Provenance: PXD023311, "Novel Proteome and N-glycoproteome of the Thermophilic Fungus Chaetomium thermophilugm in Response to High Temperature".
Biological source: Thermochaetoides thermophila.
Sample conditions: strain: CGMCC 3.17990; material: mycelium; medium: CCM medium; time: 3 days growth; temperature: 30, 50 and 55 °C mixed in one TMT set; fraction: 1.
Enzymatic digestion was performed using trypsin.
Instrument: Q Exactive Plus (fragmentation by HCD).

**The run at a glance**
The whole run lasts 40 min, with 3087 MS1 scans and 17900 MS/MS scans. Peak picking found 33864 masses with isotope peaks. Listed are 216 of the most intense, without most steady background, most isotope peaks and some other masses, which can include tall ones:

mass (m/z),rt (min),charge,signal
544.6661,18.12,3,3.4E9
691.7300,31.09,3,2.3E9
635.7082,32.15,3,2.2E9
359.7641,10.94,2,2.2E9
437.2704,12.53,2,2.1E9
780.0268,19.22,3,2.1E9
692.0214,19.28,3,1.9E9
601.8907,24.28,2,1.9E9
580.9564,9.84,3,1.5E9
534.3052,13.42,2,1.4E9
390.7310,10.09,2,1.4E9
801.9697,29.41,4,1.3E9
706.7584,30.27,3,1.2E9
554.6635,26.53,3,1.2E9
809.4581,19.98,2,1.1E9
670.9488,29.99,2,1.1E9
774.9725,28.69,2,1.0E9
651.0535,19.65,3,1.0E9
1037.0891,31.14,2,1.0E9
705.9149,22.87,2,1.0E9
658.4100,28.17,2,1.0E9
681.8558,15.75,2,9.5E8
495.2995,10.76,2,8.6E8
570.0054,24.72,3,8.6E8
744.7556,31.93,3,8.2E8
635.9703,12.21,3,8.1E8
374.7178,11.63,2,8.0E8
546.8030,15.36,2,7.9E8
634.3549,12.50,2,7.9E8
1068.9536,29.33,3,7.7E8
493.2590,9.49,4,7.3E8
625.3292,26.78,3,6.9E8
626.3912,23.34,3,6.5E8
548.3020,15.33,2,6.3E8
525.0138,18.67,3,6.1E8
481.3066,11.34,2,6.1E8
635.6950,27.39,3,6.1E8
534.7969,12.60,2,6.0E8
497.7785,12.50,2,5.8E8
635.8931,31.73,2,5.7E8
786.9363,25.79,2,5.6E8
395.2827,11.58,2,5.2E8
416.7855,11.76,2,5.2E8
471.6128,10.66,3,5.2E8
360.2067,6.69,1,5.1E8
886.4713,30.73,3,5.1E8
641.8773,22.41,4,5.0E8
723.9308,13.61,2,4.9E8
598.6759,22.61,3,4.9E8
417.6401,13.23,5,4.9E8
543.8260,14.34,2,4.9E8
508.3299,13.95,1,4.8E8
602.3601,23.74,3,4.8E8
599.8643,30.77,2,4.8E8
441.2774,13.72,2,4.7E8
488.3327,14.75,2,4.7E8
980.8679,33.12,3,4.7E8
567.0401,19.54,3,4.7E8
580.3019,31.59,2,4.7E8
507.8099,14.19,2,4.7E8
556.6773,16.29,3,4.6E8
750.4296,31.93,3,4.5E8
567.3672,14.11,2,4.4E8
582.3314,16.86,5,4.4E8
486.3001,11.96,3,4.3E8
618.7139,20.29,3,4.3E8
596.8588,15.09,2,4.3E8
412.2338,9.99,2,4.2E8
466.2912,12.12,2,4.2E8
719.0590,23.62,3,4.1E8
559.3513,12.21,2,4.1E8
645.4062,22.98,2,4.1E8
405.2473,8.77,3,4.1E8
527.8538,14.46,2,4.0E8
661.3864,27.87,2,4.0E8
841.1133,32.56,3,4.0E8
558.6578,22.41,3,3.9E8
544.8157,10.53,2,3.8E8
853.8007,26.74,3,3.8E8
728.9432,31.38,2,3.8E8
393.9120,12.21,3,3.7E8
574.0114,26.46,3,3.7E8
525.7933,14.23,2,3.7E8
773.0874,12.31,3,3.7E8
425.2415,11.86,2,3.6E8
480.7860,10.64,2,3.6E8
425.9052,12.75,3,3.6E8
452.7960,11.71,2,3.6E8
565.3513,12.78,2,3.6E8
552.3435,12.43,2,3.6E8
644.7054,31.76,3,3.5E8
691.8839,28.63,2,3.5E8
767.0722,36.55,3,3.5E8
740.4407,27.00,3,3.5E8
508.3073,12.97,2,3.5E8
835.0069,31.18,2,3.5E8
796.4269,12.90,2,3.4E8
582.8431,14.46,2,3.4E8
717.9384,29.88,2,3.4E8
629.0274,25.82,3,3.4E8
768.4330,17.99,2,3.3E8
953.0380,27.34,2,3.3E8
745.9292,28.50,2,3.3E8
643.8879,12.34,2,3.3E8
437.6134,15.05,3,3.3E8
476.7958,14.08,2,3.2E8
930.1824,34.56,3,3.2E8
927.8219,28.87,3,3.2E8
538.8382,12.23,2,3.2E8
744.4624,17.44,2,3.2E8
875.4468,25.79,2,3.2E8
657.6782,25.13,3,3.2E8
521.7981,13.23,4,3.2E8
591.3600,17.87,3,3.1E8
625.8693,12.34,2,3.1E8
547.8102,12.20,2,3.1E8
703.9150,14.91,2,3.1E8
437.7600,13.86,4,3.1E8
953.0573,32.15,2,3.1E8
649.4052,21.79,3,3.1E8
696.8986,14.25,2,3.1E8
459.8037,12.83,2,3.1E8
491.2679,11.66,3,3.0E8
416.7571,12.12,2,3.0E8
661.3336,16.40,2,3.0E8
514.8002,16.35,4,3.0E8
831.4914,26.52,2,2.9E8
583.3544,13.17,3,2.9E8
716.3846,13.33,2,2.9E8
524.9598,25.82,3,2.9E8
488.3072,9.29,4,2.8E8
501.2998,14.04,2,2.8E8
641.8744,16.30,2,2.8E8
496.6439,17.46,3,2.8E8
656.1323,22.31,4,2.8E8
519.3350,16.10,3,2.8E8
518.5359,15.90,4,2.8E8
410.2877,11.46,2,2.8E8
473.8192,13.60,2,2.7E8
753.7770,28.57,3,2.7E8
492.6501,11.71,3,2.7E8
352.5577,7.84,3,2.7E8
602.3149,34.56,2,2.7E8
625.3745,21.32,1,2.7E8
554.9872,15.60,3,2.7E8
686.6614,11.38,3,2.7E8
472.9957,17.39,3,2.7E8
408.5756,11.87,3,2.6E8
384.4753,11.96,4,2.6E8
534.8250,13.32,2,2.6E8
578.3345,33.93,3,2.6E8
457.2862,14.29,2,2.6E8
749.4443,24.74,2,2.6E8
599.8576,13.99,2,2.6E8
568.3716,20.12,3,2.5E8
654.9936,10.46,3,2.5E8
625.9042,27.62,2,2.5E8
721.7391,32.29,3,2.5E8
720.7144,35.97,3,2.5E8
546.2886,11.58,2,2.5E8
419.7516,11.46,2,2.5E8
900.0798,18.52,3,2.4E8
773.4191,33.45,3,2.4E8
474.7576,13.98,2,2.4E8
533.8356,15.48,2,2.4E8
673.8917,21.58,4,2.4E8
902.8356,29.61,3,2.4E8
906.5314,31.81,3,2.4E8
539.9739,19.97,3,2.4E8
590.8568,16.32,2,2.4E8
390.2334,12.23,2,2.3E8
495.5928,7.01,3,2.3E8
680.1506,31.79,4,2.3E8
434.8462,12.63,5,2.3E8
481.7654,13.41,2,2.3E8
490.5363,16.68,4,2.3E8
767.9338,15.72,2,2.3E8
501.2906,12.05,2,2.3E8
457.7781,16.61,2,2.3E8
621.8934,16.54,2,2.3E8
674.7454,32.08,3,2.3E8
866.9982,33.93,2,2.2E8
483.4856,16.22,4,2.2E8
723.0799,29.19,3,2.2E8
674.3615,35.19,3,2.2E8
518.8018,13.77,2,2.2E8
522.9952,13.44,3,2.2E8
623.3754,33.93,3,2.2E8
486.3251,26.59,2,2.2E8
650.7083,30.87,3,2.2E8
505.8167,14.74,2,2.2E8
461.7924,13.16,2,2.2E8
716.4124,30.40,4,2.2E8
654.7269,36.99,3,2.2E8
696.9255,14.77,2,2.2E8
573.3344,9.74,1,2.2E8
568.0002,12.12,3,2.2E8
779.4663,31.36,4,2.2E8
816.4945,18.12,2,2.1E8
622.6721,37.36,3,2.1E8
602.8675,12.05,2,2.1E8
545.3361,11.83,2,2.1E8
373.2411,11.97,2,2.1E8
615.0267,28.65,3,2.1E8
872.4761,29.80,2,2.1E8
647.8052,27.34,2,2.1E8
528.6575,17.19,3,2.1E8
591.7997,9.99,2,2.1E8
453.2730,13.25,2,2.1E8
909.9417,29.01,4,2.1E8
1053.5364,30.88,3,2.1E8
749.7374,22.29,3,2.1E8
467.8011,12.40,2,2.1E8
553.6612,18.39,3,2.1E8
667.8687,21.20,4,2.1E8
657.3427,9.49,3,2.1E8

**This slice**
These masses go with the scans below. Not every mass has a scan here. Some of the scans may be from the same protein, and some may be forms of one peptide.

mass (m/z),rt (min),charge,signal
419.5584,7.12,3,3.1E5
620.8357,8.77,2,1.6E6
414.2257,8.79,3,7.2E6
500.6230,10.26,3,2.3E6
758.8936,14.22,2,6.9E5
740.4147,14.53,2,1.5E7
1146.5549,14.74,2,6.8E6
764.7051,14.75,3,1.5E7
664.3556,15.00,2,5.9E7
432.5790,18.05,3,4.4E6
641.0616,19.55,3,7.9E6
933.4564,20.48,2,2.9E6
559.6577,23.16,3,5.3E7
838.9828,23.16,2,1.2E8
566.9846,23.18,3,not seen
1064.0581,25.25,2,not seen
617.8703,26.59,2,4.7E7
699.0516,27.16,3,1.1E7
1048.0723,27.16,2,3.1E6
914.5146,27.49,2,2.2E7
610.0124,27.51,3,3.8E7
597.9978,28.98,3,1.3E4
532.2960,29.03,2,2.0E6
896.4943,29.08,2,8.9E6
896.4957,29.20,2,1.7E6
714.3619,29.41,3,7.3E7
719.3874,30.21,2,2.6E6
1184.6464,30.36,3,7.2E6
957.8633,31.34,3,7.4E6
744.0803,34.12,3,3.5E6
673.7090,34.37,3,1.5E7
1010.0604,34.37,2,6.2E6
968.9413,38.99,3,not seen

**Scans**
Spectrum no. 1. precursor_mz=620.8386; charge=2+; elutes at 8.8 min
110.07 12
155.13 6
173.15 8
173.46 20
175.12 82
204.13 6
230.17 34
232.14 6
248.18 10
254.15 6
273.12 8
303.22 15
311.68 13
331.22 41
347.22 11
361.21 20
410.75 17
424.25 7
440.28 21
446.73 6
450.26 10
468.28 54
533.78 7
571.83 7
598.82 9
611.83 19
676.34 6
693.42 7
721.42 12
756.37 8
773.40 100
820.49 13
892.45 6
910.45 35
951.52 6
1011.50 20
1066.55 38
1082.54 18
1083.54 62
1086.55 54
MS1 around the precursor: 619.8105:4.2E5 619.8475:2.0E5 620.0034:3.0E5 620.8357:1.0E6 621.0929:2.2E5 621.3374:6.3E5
Fragment matches:
175.12: y1 +R
676.34: y6
773.40: y7 +P
910.45: y8 +H
331.22: b1 +(tmt)-T
468.28: b2 +H
311.68: b4²⁺ +PG
721.42: b5 +V
361.21: b5²⁺
820.49: b6 +V
410.75: b6²⁺
951.52: b7 +M
1066.55: b8 +D
533.78: b8²⁺
273.12: y2-NH3
756.37: y7-NH3
892.45: y8-H2O
446.73: y8-H2O²⁺
450.26: b2-H2O
303.22: a1
440.28: a2
693.42: a5
611.83: prec-H2O²⁺
254.15: int(PGV)
110.07: immonium H
230.17: tag ion
Best hit: (tmt)-THPGVVMDR, very high, 99%

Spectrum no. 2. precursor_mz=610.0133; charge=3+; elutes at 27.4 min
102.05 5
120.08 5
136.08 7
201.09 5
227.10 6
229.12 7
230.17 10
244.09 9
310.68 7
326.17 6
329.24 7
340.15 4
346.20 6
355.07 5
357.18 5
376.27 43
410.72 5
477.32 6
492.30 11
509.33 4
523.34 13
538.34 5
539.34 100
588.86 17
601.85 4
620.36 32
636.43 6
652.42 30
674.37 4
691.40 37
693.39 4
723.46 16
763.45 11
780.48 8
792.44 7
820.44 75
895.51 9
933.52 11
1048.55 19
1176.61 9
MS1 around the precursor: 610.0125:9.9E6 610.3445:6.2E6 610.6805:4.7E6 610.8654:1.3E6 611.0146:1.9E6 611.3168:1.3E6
Fragment matches:
376.27: y1 +K(tmt)
539.34: y2 +Y
652.42: y3 +L
780.48: y4 +Q
895.51: y5 +D
329.24: b1 +(tmt)-V
492.30: b2 +Y
620.36: b3 +Q
691.40: b4 +A
820.44: b5 +E
933.52: b6 +L
1048.55: b7 +D
1176.61: b8 +Q
763.45: y4-NH3
674.37: b4-NH3
792.44: a5
201.09: int(AE)
229.12: int(LD)
244.09: int(DQ)
357.18: int(LDQ)
102.05: immonium E
136.08: immonium Y
230.17: tag ion
Best hit: (tmt)-VYQAELDQLYK(tmt), very high, 99%

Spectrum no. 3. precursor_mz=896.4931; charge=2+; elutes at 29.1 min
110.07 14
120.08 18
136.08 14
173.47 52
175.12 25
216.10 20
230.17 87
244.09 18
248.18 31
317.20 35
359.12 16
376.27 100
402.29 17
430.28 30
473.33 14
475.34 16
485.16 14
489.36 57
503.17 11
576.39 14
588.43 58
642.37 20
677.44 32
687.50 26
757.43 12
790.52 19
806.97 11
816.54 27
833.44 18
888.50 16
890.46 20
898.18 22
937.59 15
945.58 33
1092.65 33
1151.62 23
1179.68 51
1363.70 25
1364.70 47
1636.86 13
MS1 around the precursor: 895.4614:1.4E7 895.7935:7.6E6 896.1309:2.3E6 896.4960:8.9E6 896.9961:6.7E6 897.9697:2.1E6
Fragment matches:
175.12: y1 +R
317.20: b1 +(tmt)-S
430.28: b2 +L
642.37: b4 +PD
402.29: a2
136.08: immonium Y
230.17: tag ion
Best hit: (tmt)-SLPDVQAIYSNVTR, high, 90%

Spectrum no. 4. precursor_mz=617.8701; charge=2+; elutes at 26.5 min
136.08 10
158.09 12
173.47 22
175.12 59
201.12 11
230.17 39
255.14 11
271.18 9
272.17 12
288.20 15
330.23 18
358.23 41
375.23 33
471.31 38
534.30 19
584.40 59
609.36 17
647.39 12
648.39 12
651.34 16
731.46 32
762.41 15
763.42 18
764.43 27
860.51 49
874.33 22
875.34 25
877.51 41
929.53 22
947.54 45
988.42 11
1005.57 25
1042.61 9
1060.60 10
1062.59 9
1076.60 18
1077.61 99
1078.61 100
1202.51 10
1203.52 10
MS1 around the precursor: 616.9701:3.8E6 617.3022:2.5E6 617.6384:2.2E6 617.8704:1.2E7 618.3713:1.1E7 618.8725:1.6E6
Fragment matches:
175.12: y1 +R
288.20: y2 +I
375.23: y3 +S
651.34: y5 +FE
764.43: y6 +I
877.51: y7 +L
358.23: b1 +(tmt)-Q
471.31: b2 +L
584.40: b3 +I
731.46: b4 +F
860.51: b5 +E
947.54: b6 +S
158.09: y1-NH3
271.18: y2-NH3
929.53: b6-H2O
1042.61: b7-H2O
330.23: a1
609.36: prec-NH3²⁺
201.12: int(SI)
230.17: tag ion
Best hit: (tmt)-QLIFESIR, very high, 99%

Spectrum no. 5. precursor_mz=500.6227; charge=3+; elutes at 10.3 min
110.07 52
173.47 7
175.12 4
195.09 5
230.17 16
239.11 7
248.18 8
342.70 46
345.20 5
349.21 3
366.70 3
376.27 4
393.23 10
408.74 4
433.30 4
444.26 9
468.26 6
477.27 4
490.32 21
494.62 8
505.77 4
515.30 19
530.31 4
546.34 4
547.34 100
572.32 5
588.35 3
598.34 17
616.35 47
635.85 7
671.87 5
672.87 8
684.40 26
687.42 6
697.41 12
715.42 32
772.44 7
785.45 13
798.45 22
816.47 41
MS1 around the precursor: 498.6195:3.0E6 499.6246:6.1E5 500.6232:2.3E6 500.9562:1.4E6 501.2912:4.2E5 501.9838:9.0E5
Fragment matches: no ion series assigned
Best hit: no peptide assigned

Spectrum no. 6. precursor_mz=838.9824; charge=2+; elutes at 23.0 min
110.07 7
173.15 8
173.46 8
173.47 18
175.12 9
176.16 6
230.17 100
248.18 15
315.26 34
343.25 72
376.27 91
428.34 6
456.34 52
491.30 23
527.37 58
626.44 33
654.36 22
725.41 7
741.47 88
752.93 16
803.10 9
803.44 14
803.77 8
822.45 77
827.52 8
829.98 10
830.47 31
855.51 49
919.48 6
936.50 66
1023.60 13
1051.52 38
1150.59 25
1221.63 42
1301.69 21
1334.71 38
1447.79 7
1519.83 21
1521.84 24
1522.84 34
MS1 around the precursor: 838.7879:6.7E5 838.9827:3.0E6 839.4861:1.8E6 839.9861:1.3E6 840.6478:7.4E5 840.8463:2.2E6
Fragment matches:
376.27: y1 +K(tmt)
491.30: y2 +D
654.36: y3 +Y
725.41: y4 +A
822.45: y5 +P
936.50: y6 +N
1051.52: y7 +D
1150.59: y8 +V
1221.63: y9 +A
1334.71: y10 +I
343.25: b1 +(tmt)-I
456.34: b2 +I
527.37: b3 +A
626.44: b4 +V
741.47: b5 +D
855.51: b6 +N
1023.60: b8 +PA
1301.69: b10 +YD
919.48: y6-NH3
315.26: a1
428.34: a2
827.52: a6
829.98: prec-H2O²⁺
830.47: prec-NH3²⁺
230.17: tag ion
Best hit: (tmt)-IIAVDNPAYDK(tmt), very high, 99%

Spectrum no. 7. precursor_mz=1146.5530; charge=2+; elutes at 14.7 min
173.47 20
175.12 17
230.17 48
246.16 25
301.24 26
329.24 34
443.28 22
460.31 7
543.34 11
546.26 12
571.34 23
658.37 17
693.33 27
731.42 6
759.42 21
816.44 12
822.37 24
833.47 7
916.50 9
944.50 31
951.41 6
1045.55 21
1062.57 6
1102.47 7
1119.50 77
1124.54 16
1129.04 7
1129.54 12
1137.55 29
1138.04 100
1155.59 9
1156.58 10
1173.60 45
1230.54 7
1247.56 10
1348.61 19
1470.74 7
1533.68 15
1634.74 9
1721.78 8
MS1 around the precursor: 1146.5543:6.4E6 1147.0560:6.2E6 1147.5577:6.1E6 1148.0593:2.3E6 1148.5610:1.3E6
Fragment matches:
175.12: y1 +R
246.16: y2 +A
546.26: y5 +GNE
693.33: y6 +F
822.37: y7 +E
951.41: y8 +E
1119.50: y10 +PA
1247.56: y11 +Q
1348.61: y12 +T
1533.68: y14 +GQ
1634.74: y15 +T
1721.78: y16 +S
329.24: b1 +(tmt)-V
443.28: b2 +N
571.34: b3 +Q
658.37: b4 +S
759.42: b5 +T
816.44: b6 +G
944.50: b7 +Q
1045.55: b8 +T
1173.60: b9 +Q
1470.74: b12 +PAE
1102.47: y10-NH3
1230.54: y11-NH3
1155.59: b9-H2O
1156.58: b9-NH3
301.24: a1
543.34: a3
731.42: a5
916.50: a7
1137.55: prec-H2O²⁺
1138.04: prec-NH3²⁺
230.17: tag ion
Best hit: (tmt)-VNQSTGQTQPAEEFGNEAR, very high, 99%

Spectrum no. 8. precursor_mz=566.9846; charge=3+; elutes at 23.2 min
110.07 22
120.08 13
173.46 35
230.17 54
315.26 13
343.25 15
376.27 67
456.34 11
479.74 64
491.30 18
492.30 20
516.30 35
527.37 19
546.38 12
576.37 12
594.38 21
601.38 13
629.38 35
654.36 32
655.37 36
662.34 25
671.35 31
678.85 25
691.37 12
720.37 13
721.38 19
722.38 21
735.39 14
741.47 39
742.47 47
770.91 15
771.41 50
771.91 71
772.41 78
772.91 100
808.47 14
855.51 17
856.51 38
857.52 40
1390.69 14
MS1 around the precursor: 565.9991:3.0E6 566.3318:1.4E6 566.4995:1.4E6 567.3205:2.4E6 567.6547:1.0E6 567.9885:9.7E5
Fragment matches: no ion series assigned
Best hit: not identified

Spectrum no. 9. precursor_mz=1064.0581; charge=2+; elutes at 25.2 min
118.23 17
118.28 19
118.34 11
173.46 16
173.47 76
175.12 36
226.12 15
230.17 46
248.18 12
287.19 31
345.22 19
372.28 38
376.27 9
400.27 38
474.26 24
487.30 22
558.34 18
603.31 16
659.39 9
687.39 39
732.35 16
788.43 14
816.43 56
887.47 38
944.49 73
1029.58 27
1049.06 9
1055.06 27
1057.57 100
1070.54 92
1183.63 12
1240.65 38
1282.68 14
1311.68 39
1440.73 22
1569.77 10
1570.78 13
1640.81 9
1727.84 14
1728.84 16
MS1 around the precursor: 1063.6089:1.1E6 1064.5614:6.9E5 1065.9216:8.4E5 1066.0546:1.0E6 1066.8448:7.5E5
Fragment matches:
175.12: y1 +R
345.22: y3 +AV
474.26: y4 +E
603.31: y5 +E
732.35: y6 +E
1070.54: y9 +PQI
1183.63: y10 +L
1240.65: y11 +G
1311.68: y12 +A
1440.73: y13 +E
1569.77: y14 +E
1640.81: y15 +A
1727.84: y16 +S
287.19: b1 +(tmt)-G
400.27: b2 +I
487.30: b3 +S
558.34: b4 +A
687.39: b5 +E
816.43: b6 +E
887.47: b7 +A
944.49: b8 +G
1057.57: b9 +L
1282.68: b11 +PQ
372.28: a2
659.39: a5
788.43: a6
1029.58: a9
1055.06: prec-H2O²⁺
226.12: int(PQ)
230.17: tag ion
1570.78: y14 isotope
1728.84: y16 isotope
Best hit: (tmt)-GISAEEAGLPQIEEEAVR, very high, 99%

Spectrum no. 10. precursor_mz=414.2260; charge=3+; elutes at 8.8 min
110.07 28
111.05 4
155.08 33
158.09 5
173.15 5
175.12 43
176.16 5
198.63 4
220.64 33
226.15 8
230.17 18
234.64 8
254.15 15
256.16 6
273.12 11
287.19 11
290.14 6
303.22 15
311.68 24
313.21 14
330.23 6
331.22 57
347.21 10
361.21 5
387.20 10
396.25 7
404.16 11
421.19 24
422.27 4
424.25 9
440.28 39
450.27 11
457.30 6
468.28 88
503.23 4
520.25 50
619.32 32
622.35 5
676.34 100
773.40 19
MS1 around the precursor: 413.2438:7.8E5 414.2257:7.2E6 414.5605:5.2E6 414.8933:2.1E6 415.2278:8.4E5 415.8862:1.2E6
Same neutral mass as scan 1, in a different charge state and at about the same time. The peaks in common include scan 1's b1, b2, b4²⁺, b5²⁺, y1, y6 and y7.
Fragment matches:
175.12: y1 +R
290.14: y2 +D
421.19: y3 +M
520.25: y4 +V
619.32: y5 +V
676.34: y6 +G
773.40: y7 +P
387.20: y7²⁺
331.22: b1 +(tmt)-T
468.28: b2 +H
234.64: b2²⁺
622.35: b4 +PG
311.68: b4²⁺
361.21: b5²⁺ +V
158.09: y1-NH3
273.12: y2-NH3
404.16: y3-NH3
503.23: y4-NH3
450.27: b2-H2O
303.22: a1
440.28: a2
155.08: int(PG)
254.15: int(PGV)
256.16: int(GVV)
110.07: immonium H
230.17: tag ion
Best hit: (tmt)-THPGVVMDR, very high, 99%

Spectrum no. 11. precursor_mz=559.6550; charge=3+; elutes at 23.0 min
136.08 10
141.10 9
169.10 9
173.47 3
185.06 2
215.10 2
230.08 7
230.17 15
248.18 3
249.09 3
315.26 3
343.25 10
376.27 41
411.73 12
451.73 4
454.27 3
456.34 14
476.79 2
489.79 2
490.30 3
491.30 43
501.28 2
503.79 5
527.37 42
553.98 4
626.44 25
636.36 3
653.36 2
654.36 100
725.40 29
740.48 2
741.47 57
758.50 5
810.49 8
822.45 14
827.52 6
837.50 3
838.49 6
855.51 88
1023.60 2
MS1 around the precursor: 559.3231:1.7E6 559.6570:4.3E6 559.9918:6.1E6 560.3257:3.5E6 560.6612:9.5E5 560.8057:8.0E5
The same neutral mass as scan 6, in a different charge state and at about the same time. The peaks in common include that scan's b5, b6, b8, y1, y2, y3, y4 and y5.
Fragment matches:
376.27: y1 +K(tmt)
491.30: y2 +D
654.36: y3 +Y
725.40: y4 +A
822.45: y5 +P
411.73: y5²⁺
343.25: b1 +(tmt)-I
456.34: b2 +I
527.37: b3 +A
626.44: b4 +V
741.47: b5 +D
855.51: b6 +N
1023.60: b8 +PA
636.36: y3-H2O
837.50: b6-H2O
838.49: b6-NH3
315.26: a1
827.52: a6
553.98: prec-NH3³⁺
141.10: int(PA-CO)
169.10: int(PA)
215.10: int(VD)
230.08: int(DN)
136.08: immonium Y
230.17: tag ion
Best hit: (tmt)-IIAVDNPAYDK(tmt), high, 90%

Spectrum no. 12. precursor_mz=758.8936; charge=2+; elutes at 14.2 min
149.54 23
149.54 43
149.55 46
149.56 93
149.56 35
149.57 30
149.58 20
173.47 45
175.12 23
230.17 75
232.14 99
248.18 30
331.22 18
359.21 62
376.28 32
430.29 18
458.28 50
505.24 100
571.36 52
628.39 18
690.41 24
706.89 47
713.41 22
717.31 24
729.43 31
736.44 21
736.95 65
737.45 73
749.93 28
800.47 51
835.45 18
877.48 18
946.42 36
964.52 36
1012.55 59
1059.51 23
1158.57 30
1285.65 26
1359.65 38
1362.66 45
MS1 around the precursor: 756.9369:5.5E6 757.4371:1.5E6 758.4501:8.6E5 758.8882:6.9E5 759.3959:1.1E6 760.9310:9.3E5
Fragment matches:
175.12: y1 +R
232.14: y2 +G
505.24: y5 +TGD
717.31: y7 +PD
946.42: y10 +GTA
1059.51: y11 +L
1158.57: y12 +V
359.21: b1 +(tmt)-E
458.28: b2 +V
571.36: b3 +L
628.39: b4 +G
729.43: b5 +T
800.47: b6 +A
1012.55: b8 +PD
1285.65: b11 +TGD
331.22: a1
430.29: a2
230.17: tag ion
Best hit: (tmt)-EVLGTAPDTGDGR, very high, 99%

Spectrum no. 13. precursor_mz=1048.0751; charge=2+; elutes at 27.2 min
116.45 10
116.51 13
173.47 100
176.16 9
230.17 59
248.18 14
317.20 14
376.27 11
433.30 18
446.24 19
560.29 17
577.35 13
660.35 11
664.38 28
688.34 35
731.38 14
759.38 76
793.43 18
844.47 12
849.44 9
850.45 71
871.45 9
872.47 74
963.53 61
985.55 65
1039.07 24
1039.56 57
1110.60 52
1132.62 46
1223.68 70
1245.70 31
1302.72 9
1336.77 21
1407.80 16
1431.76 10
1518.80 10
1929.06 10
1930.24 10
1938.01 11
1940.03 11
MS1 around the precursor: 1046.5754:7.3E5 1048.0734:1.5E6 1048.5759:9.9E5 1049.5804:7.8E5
Fragment matches:
376.27: y1 +K(tmt)
433.30: y2 +G
577.35: y4 +GS
664.38: y5 +S
793.43: y6 +E
850.45: y7 +G
963.53: y8 +L
1110.60: y9 +F
1223.68: y10 +L
1336.77: y11 +I
1407.80: y12 +A
317.20: b1 +(tmt)-S
446.24: b2 +E
560.29: b3 +N
688.34: b4 +Q
759.38: b5 +A
872.47: b6 +I
985.55: b7 +L
1132.62: b8 +F
1245.70: b9 +L
1302.72: b10 +G
1431.76: b11 +E
1518.80: b12 +S
660.35: a4
731.38: a5
844.47: a6
1039.07: prec-H2O²⁺
1039.56: prec-NH3²⁺
230.17: tag ion
Best hit: (tmt)-SENQAILFLGESGSGK(tmt), very high, 99%

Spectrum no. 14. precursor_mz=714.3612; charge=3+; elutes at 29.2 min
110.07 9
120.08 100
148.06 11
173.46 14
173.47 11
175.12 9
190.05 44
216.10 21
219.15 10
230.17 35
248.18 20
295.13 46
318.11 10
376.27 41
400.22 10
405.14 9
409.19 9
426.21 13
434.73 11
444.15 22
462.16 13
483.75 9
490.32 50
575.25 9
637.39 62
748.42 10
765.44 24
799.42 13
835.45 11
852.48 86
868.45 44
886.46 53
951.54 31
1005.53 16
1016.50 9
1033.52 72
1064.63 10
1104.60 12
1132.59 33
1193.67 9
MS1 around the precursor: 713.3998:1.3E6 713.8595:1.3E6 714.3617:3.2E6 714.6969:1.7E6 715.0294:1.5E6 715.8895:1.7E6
Fragment matches:
376.27: y1 +K(tmt)
490.32: y2 +N
637.39: y3 +F
765.44: y4 +Q
852.48: y5 +S
951.54: y6 +V
1064.63: y7 +L
1193.67: y8 +E
190.05: b1 +(ac)-M(ox)
318.11: b2 +Q
405.14: b3 +S
462.16: b4 +G
575.25: b5 +I
748.42: y4-NH3
835.45: y5-NH3
444.15: b4-H2O
216.10: int(QS)
120.08: immonium F
230.17: tag ion
Best hit: (ac)-M(ox)QSGISASQELVSQFNK(tmt), very high, 99%
Apparently also in the isolation window: (tmt)-IGNNNGSFVFE (2+), giving y1 148.06, y2 295.13, b6 799.42, b7 886.46, b8 1033.52, b9 1132.59

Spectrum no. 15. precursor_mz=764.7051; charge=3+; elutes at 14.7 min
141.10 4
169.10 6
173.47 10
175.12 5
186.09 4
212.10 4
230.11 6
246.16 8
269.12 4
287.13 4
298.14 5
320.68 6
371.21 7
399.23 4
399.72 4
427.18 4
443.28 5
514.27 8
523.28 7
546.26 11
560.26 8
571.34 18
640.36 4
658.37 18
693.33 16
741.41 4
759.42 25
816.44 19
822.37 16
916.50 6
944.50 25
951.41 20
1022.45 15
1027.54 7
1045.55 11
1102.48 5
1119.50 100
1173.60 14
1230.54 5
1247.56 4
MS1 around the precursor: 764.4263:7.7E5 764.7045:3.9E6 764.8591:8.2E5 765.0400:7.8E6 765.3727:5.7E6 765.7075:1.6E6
The same neutral mass as scan 7, at another charge and at about the same time. Recurring here: scan 7's y1, y2, y5, y6, y7, y8, y10 and y11.
Fragment matches:
175.12: y1 +R
246.16: y2 +A
546.26: y5 +GNE
693.33: y6 +F
822.37: y7 +E
951.41: y8 +E
1022.45: y9 +A
1119.50: y10 +P
560.26: y10²⁺
1247.56: y11 +Q
443.28: b2 +(tmt)-VN
571.34: b3 +Q
658.37: b4 +S
759.42: b5 +T
816.44: b6 +G
944.50: b7 +Q
1045.55: b8 +T
1173.60: b9 +Q
1102.48: y10-NH3
1230.54: y11-NH3
640.36: b4-H2O
741.41: b5-H2O
1027.54: b8-H2O
916.50: a7
141.10: int(PA-CO)
169.10: int(PA)
186.09: int(GQ)
212.10: int(QT-H2O)
230.11: int(QT)
269.12: int(TGQ-H2O)
287.13: int(TGQ)
298.14: int(PAE)
427.18: int(PAEE)
Best hit: (tmt)-VNQSTGQTQPAEEFGNEAR, very high, 99%

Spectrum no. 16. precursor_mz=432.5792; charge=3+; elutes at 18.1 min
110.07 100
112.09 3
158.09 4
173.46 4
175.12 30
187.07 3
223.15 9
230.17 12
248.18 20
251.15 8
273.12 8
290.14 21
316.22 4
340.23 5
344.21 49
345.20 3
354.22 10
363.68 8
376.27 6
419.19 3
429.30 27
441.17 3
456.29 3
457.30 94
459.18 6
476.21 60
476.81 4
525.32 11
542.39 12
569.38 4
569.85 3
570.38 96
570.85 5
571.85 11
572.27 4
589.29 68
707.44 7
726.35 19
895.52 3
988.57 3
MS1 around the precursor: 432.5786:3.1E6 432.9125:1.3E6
Fragment matches:
175.12: y1 +R
290.14: y2 +D
419.19: y3 +E
476.21: y4 +G
589.29: y5 +L
726.35: y6 +H
363.68: y6²⁺
344.21: b1 +(tmt)-N
457.30: b2 +L
570.38: b3 +L
707.44: b4 +H
354.22: b4²⁺
158.09: y1-NH3
273.12: y2-NH3
459.18: y4-NH3
572.27: y5-NH3
988.57: b7-H2O
316.22: a1
429.30: a2
542.39: a3
187.07: int(GE)
223.15: int(LH-CO)
251.15: int(LH)
110.07: immonium H
112.09: immonium R-NH3
230.17: tag ion
Best hit: (tmt)-NLLHLGEDR, very high, 99%

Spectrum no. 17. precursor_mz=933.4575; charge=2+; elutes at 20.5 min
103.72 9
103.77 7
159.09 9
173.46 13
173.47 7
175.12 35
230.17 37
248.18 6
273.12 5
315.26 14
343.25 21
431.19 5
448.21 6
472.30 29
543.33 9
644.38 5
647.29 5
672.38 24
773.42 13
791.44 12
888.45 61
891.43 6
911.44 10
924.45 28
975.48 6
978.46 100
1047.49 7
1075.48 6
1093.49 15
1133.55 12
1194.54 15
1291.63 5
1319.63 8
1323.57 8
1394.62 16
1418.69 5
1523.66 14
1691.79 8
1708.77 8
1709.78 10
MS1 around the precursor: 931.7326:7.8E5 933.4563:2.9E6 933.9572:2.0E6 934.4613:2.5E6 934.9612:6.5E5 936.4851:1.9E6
Fragment matches:
175.12: y1 +R
448.21: y4 +SAD
891.43: y8
978.46: y9 +S
1093.49: y10 +N(deam)
1194.54: y11 +T
1323.57: y12 +E
1394.62: y13 +A
1523.66: y14 +E
343.25: b1 +(tmt)-I
472.30: b2 +E
543.33: b3 +A
672.38: b4 +E
773.42: b5 +T
888.45: b6 +N(deam)
975.48: b7 +S
1133.55: b9 +TG
1319.63: b10 +W
1418.69: b11 +V
1691.79: b14 +SAD
273.12: y2-NH3
431.19: y4-NH3
1075.48: y10-H2O
315.26: a1
644.38: a4
1291.63: a10
924.45: prec-H2O²⁺
159.09: immonium W
230.17: tag ion
Best hit: (tmt)-IEAETN(deam)STGWVSADR, very high, 99%

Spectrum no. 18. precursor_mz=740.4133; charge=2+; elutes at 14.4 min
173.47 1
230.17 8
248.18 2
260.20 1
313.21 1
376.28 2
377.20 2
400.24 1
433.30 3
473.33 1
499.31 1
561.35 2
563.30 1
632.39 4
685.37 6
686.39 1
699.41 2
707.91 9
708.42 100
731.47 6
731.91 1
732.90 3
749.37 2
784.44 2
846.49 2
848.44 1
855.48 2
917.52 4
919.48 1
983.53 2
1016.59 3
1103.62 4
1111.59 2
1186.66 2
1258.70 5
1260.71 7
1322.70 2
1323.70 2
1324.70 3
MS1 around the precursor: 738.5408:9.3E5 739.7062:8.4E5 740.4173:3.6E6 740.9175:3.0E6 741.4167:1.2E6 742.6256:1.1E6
Fragment matches:
376.28: y1 +K(tmt)
433.30: y2 +G
561.35: y3 +Q
632.39: y4 +A
731.47: y5 +V
846.49: y6 +D
917.52: y7 +A
1016.59: y8 +V
1103.62: y9 +S
377.20: b1 +(tmt)-M(ox)
563.30: b3 +SV
749.37: b5 +AD
848.44: b6 +V
919.48: b7 +A
400.24: b2-CH4SO
499.31: b3-CH4SO
685.37: b5-CH4SO
784.44: b6-CH4SO
855.48: b7-CH4SO
983.53: b8-CH4SO
708.42: prec-CH4SO²⁺
230.17: tag ion
Best hit: (tmt)-M(ox)SVADVAQGK(tmt), very high, 99%

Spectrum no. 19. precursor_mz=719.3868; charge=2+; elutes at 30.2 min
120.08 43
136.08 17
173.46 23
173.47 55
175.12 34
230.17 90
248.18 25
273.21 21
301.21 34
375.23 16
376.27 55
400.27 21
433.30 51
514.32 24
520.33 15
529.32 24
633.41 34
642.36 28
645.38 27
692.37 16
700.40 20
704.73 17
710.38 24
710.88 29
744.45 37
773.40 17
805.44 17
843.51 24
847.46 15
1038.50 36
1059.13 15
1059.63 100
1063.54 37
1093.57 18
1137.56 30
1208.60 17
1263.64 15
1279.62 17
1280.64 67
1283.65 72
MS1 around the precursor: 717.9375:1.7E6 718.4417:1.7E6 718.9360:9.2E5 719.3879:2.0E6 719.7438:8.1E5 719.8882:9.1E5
Fragment matches:
175.12: y1 +R
375.23: y3 +IS
1038.50: y8
1137.56: y9 +V
301.21: b1 +(tmt)-A
400.27: b2 +V
514.32: b3 +N
700.40: b4 +W
847.46: b5 +F
1063.54: b7 +SE
273.21: a1
710.38: prec-H2O²⁺
710.88: prec-NH3²⁺
120.08: immonium F
230.17: tag ion
Best hit: (tmt)-AVNWFSEISR, very high, 99%

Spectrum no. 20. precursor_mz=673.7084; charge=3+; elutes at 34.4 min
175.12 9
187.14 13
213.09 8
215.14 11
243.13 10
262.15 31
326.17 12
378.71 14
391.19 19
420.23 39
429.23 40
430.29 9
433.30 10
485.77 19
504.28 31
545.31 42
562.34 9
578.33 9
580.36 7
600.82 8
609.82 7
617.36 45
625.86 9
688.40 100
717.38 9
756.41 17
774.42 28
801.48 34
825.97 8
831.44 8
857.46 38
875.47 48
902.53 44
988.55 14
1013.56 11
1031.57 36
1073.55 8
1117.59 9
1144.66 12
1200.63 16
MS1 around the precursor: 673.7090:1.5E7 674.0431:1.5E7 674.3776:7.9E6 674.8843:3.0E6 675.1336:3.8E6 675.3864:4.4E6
Fragment matches:
175.12: y1 +R
262.15: y2 +S
391.19: y3 +E
504.28: y4 +L
617.36: y5 +L
688.40: y6 +A
801.48: y7 +I
902.53: y8 +T
1031.57: y9 +E
1144.66: y10 +L
430.29: b2 +(tmt)-SL
545.31: b3 +D
774.42: b5 +QT
875.47: b6 +T
988.55: b7 +L
1117.59: b8 +E
1013.56: y9-H2O
756.41: b5-H2O
857.46: b6-H2O
1200.63: b9-H2O
187.14: int(TL-CO)
215.14: int(TL)
243.13: int(LE)
Best hit: (tmt)-SLDQTTLETIALLESR, very high, 99%

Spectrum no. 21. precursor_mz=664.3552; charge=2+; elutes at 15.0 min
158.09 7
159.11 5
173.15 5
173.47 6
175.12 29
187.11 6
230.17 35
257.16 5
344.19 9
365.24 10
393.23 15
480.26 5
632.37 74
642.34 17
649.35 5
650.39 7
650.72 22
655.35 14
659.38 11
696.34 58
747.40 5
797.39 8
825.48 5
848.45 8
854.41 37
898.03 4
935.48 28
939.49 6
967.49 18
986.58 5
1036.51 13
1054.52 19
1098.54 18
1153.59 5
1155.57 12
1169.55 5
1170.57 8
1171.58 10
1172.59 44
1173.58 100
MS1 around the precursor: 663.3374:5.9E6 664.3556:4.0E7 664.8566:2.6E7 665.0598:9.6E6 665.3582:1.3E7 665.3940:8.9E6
Fragment matches:
175.12: y1 +R
632.37: y6
747.40: y7 +D
848.45: y8 +T
935.48: y9 +S
393.23: b1 +(tmt)-Y
480.26: b2 +S
696.34: b4 +TD
797.39: b5 +T
854.41: b6 +G
967.49: b7 +I
1054.52: b8 +S
1153.59: b9 +V
158.09: y1-NH3
257.16: y2-NH3
344.19: y3-NH3
1036.51: b8-H2O
365.24: a1
939.49: a7
655.35: prec-H2O²⁺
159.11: int(SV-CO)
187.11: int(SV)
230.17: tag ion
Best hit: (tmt)-YSTDTGISVR, very high, 99%

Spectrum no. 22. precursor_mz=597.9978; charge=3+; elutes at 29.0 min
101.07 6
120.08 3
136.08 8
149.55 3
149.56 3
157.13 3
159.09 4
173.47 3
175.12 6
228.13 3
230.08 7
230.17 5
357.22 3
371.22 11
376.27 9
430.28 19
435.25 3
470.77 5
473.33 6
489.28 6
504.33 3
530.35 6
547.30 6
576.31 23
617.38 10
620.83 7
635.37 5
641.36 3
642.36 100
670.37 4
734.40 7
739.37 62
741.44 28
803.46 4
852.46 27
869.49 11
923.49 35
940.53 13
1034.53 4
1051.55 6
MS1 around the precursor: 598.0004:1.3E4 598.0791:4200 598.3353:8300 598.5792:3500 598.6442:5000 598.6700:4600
Same neutral mass as scan 3, in a different charge state and at about the same time. Shared peaks include that scan's b2, b4 and y1.
Fragment matches:
175.12: y1 +R
489.28: y4 +NVT
576.31: y5 +S
739.37: y6 +Y
852.46: y7 +I
923.49: y8 +A
1051.55: y9 +Q
430.28: b2 +(tmt)-SL
642.36: b4 +PD
741.44: b5 +V
869.49: b6 +Q
940.53: b7 +A
357.22: y3-H2O
1034.53: y9-NH3
228.13: int(VQ)
101.07: immonium Q
136.08: immonium Y
230.17: tag ion
Best hit: (tmt)-SLPDVQAIYSNVTR, very high, 99%

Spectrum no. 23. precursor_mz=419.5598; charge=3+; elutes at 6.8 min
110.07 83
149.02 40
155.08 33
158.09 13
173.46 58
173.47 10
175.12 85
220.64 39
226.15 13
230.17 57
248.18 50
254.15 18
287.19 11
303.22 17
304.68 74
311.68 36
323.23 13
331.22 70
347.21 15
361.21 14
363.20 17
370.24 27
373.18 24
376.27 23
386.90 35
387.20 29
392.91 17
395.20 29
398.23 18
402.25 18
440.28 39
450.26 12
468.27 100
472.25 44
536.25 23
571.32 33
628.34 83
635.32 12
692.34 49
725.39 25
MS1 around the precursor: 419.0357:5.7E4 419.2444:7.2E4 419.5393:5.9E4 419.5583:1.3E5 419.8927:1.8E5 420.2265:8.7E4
Compared with scan 1, this peptide measures about 15.99 Da heavier. The peaks in common include that scan's b1, b2, b4²⁺, b5²⁺ and y1. Shifted by that mass: that scan's y6 to 692.34.
Fragment matches:
175.12: y1 +R
536.25: y4 +VM(ox)D
635.32: y5 +V
692.34: y6 +G
395.20: y7²⁺ +P
331.22: b1 +(tmt)-T
468.27: b2 +H
311.68: b4²⁺ +PG
361.21: b5²⁺ +V
158.09: y1-NH3
373.18: y3-CH4SO
472.25: y4-CH4SO
571.32: y5-CH4SO
628.34: y6-CH4SO
725.39: y7-CH4SO
363.20: y7-CH4SO²⁺
450.26: b2-H2O
303.22: a1
440.28: a2
398.23: prec-CH4SO³⁺
155.08: int(PG)
254.15: int(PGV)
110.07: immonium H
230.17: tag ion
Best hit: (tmt)-THPGVVM(ox)DR, very high, 99%

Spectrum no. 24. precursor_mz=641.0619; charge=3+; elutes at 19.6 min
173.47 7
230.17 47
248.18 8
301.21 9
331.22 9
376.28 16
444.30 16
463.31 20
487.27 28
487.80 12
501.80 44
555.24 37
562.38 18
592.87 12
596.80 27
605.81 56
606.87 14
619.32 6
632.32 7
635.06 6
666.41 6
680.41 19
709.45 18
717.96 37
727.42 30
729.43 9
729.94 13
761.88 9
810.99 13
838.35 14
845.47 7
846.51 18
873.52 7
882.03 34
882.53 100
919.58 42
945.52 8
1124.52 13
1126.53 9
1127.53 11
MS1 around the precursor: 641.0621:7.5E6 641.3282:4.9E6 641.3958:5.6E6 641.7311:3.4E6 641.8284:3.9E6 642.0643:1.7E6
Fragment matches:
376.28: y1 +K(tmt)
463.31: y2 +S
562.38: y3 +V
709.45: y4 +F
919.58: y6 +PL
717.96: y9²⁺ +TGK(tmt)
810.99: y11²⁺ +AD
301.21: b1 +(tmt)-A
487.27: b3 +AD
501.80: b6²⁺ +TGK(tmt)
606.87: b8²⁺ +PL
680.41: b9²⁺ +F
729.94: b10²⁺ +V
635.06: prec-H2O³⁺
230.17: tag ion
Best hit: (tmt)-AADTGK(tmt)PLFVSK(tmt), very high, 99%

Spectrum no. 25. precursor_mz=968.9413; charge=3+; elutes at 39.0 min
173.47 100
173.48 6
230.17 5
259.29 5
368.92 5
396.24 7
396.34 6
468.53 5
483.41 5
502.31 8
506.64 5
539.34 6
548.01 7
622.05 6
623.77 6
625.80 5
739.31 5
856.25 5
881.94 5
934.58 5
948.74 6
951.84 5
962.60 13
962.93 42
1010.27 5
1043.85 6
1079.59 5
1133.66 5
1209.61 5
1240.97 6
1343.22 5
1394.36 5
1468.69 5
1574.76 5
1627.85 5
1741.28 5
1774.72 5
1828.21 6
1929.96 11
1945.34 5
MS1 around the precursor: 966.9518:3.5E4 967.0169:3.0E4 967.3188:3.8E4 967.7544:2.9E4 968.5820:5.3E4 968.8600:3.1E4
Fragment matches: no ion series assigned
Best hit: none found

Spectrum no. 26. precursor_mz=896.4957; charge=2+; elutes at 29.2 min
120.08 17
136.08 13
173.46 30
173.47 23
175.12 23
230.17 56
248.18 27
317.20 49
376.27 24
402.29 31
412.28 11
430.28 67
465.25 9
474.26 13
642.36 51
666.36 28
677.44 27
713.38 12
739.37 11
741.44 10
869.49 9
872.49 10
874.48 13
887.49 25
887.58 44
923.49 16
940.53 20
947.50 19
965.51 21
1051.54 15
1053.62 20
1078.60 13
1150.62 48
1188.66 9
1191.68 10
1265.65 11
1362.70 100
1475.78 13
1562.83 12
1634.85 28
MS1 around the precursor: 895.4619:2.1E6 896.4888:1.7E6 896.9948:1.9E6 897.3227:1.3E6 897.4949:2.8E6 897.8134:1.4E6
Same precursor as scan 3 and at about the same time. Recurring here: scan 3's b1, b2, b4 and y1.
Fragment matches:
175.12: y1 +R
739.37: y6
923.49: y8 +AI
1051.54: y9 +Q
1150.62: y10 +V
1265.65: y11 +D
1362.70: y12 +P
1475.78: y13 +L
317.20: b1 +(tmt)-S
430.28: b2 +L
642.36: b4 +PD
741.44: b5 +V
869.49: b6 +Q
940.53: b7 +A
1053.62: b8 +I
412.28: b2-H2O
402.29: a2
887.49: prec-H2O²⁺
136.08: immonium Y
230.17: tag ion
Best hit: (tmt)-SLPDVQAIYSNVTR, very high, 99%

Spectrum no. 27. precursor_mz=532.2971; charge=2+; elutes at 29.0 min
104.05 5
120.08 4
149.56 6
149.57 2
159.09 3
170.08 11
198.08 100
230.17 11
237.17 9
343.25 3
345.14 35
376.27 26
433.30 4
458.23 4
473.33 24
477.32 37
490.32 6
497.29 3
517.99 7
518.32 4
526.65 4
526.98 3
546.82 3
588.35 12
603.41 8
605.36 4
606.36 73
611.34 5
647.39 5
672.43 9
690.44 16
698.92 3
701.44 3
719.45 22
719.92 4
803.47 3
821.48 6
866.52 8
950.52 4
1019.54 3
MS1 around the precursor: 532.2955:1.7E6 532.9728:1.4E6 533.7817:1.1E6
Fragment matches: no ion series assigned
Best hit: unknown

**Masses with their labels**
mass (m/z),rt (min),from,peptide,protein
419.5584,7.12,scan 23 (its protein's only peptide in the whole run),(tmt)-THPGVVM(ox)DR,Bromo domain-containing protein (G0SCV5) (rests on one peptide)
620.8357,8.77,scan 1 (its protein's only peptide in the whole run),(tmt)-THPGVVMDR,Bromo domain-containing protein (G0SCV5) (rests on one peptide)
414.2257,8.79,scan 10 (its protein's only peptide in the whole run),(tmt)-THPGVVMDR,Bromo domain-containing protein (G0SCV5) (rests on one peptide)
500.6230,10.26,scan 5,unknown,-
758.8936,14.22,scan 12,(tmt)-EVLGTAPDTGDGR,Rab-GAP TBC domain-containing protein (G0RXS9)
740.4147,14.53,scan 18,(tmt)-M(ox)SVADVAQGK(tmt),Uncharacterized protein (G0SF23)
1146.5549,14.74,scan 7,(tmt)-VNQSTGQTQPAEEFGNEAR,Probable endonuclease LCL3 (G0S1F7)
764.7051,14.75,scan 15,(tmt)-VNQSTGQTQPAEEFGNEAR,Probable endonuclease LCL3 (G0S1F7)
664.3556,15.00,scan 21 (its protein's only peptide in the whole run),(tmt)-YSTDTGISVR,Peptidase A1 domain-containing protein (G0S3I8) (rests on one peptide)
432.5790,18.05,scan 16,(tmt)-NLLHLGEDR,chitin synthase (G0S3N9)
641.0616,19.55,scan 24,(tmt)-AADTGK(tmt)PLFVSK(tmt),chitin synthase (G0S3N9)
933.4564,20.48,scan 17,(tmt)-IEAETN(deam)STGWVSADR,Protein kinase C-like (G0S7P8)
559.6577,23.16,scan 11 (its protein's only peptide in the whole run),(tmt)-IIAVDNPAYDK(tmt),Probable electron transfer flavoprotein subunit alpha (G0S648) (rests on one peptide)
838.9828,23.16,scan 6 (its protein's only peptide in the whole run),(tmt)-IIAVDNPAYDK(tmt),Probable electron transfer flavoprotein subunit alpha (G0S648) (rests on one peptide)
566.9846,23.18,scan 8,unknown,-
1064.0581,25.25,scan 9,(tmt)-GISAEEAGLPQIEEEAVR,5-methyltetrahydropteroyltriglutamate-homocysteine S-methyltransferase-like protein (G0RYS8)
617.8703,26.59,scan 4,(tmt)-QLIFESIR,Uncharacterized protein (G0SF23)
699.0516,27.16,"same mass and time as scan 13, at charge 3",(tmt)-SENQAILFLGESGSGK(tmt),chitin synthase (G0S3N9)
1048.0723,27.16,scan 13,(tmt)-SENQAILFLGESGSGK(tmt),chitin synthase (G0S3N9)
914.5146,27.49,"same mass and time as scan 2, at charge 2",(tmt)-VYQAELDQLYK(tmt),5-methyltetrahydropteroyltriglutamate-homocysteine S-methyltransferase-like protein (G0RYS8)
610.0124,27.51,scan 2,(tmt)-VYQAELDQLYK(tmt),5-methyltetrahydropteroyltriglutamate-homocysteine S-methyltransferase-like protein (G0RYS8)
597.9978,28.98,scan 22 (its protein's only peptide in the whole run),(tmt)-SLPDVQAIYSNVTR,Transcriptional regulatory protein (G0S6W3) (rests on one peptide)
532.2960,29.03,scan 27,unknown,-
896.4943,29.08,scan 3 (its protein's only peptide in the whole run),(tmt)-SLPDVQAIYSNVTR,Transcriptional regulatory protein (G0S6W3) (rests on one peptide)
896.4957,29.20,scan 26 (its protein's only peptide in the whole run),(tmt)-SLPDVQAIYSNVTR,Transcriptional regulatory protein (G0S6W3) (rests on one peptide)
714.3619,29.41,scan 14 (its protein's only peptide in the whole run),(ac)-M(ox)QSGISASQELVSQFNK(tmt),Twinfilin (G0S3K3) (rests on one peptide)
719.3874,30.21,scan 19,(tmt)-AVNWFSEISR,Rab-GAP TBC domain-containing protein (G0RXS9)
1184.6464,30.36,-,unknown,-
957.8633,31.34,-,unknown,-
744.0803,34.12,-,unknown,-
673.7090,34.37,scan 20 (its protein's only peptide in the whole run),(tmt)-SLDQTTLETIALLESR,Nuclear distribution protein (G0S0M7) (rests on one peptide)
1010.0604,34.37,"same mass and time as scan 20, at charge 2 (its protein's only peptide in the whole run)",(tmt)-SLDQTTLETIALLESR,Nuclear distribution protein (G0S0M7) (rests on one peptide)
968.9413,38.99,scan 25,unknown,-

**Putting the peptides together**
- Scans 2 and 9: 2 peptides of 5-methyltetrahydropteroyltriglutamate-homocysteine S-methyltransferase-like protein (CTHT_0007760, G0RYS8, Chaetomium thermophilum). These scans cover residues 29-46 and 187-197 of its 401 residues.
- Scans 4 and 18: 2 peptides of Uncharacterized protein (CTHT_0060540, G0SF23, Chaetomium thermophilum). These scans cover residues 531-538 and 615-624 of its 799 residues.
- Scans 12 and 19: 2 peptides of Rab-GAP TBC domain-containing protein (CTHT_0000260, G0RXS9, Chaetomium thermophilum). These scans cover residues 522-531 and 709-721 of its 747 residues.
- Scans 13, 16 and 24: 3 peptides of chitin synthase (CTHT_0030070, G0S3N9, Chaetomium thermophilum). These scans cover residues 95-110, 1476-1487 and 1505-1513 of its 1874 residues.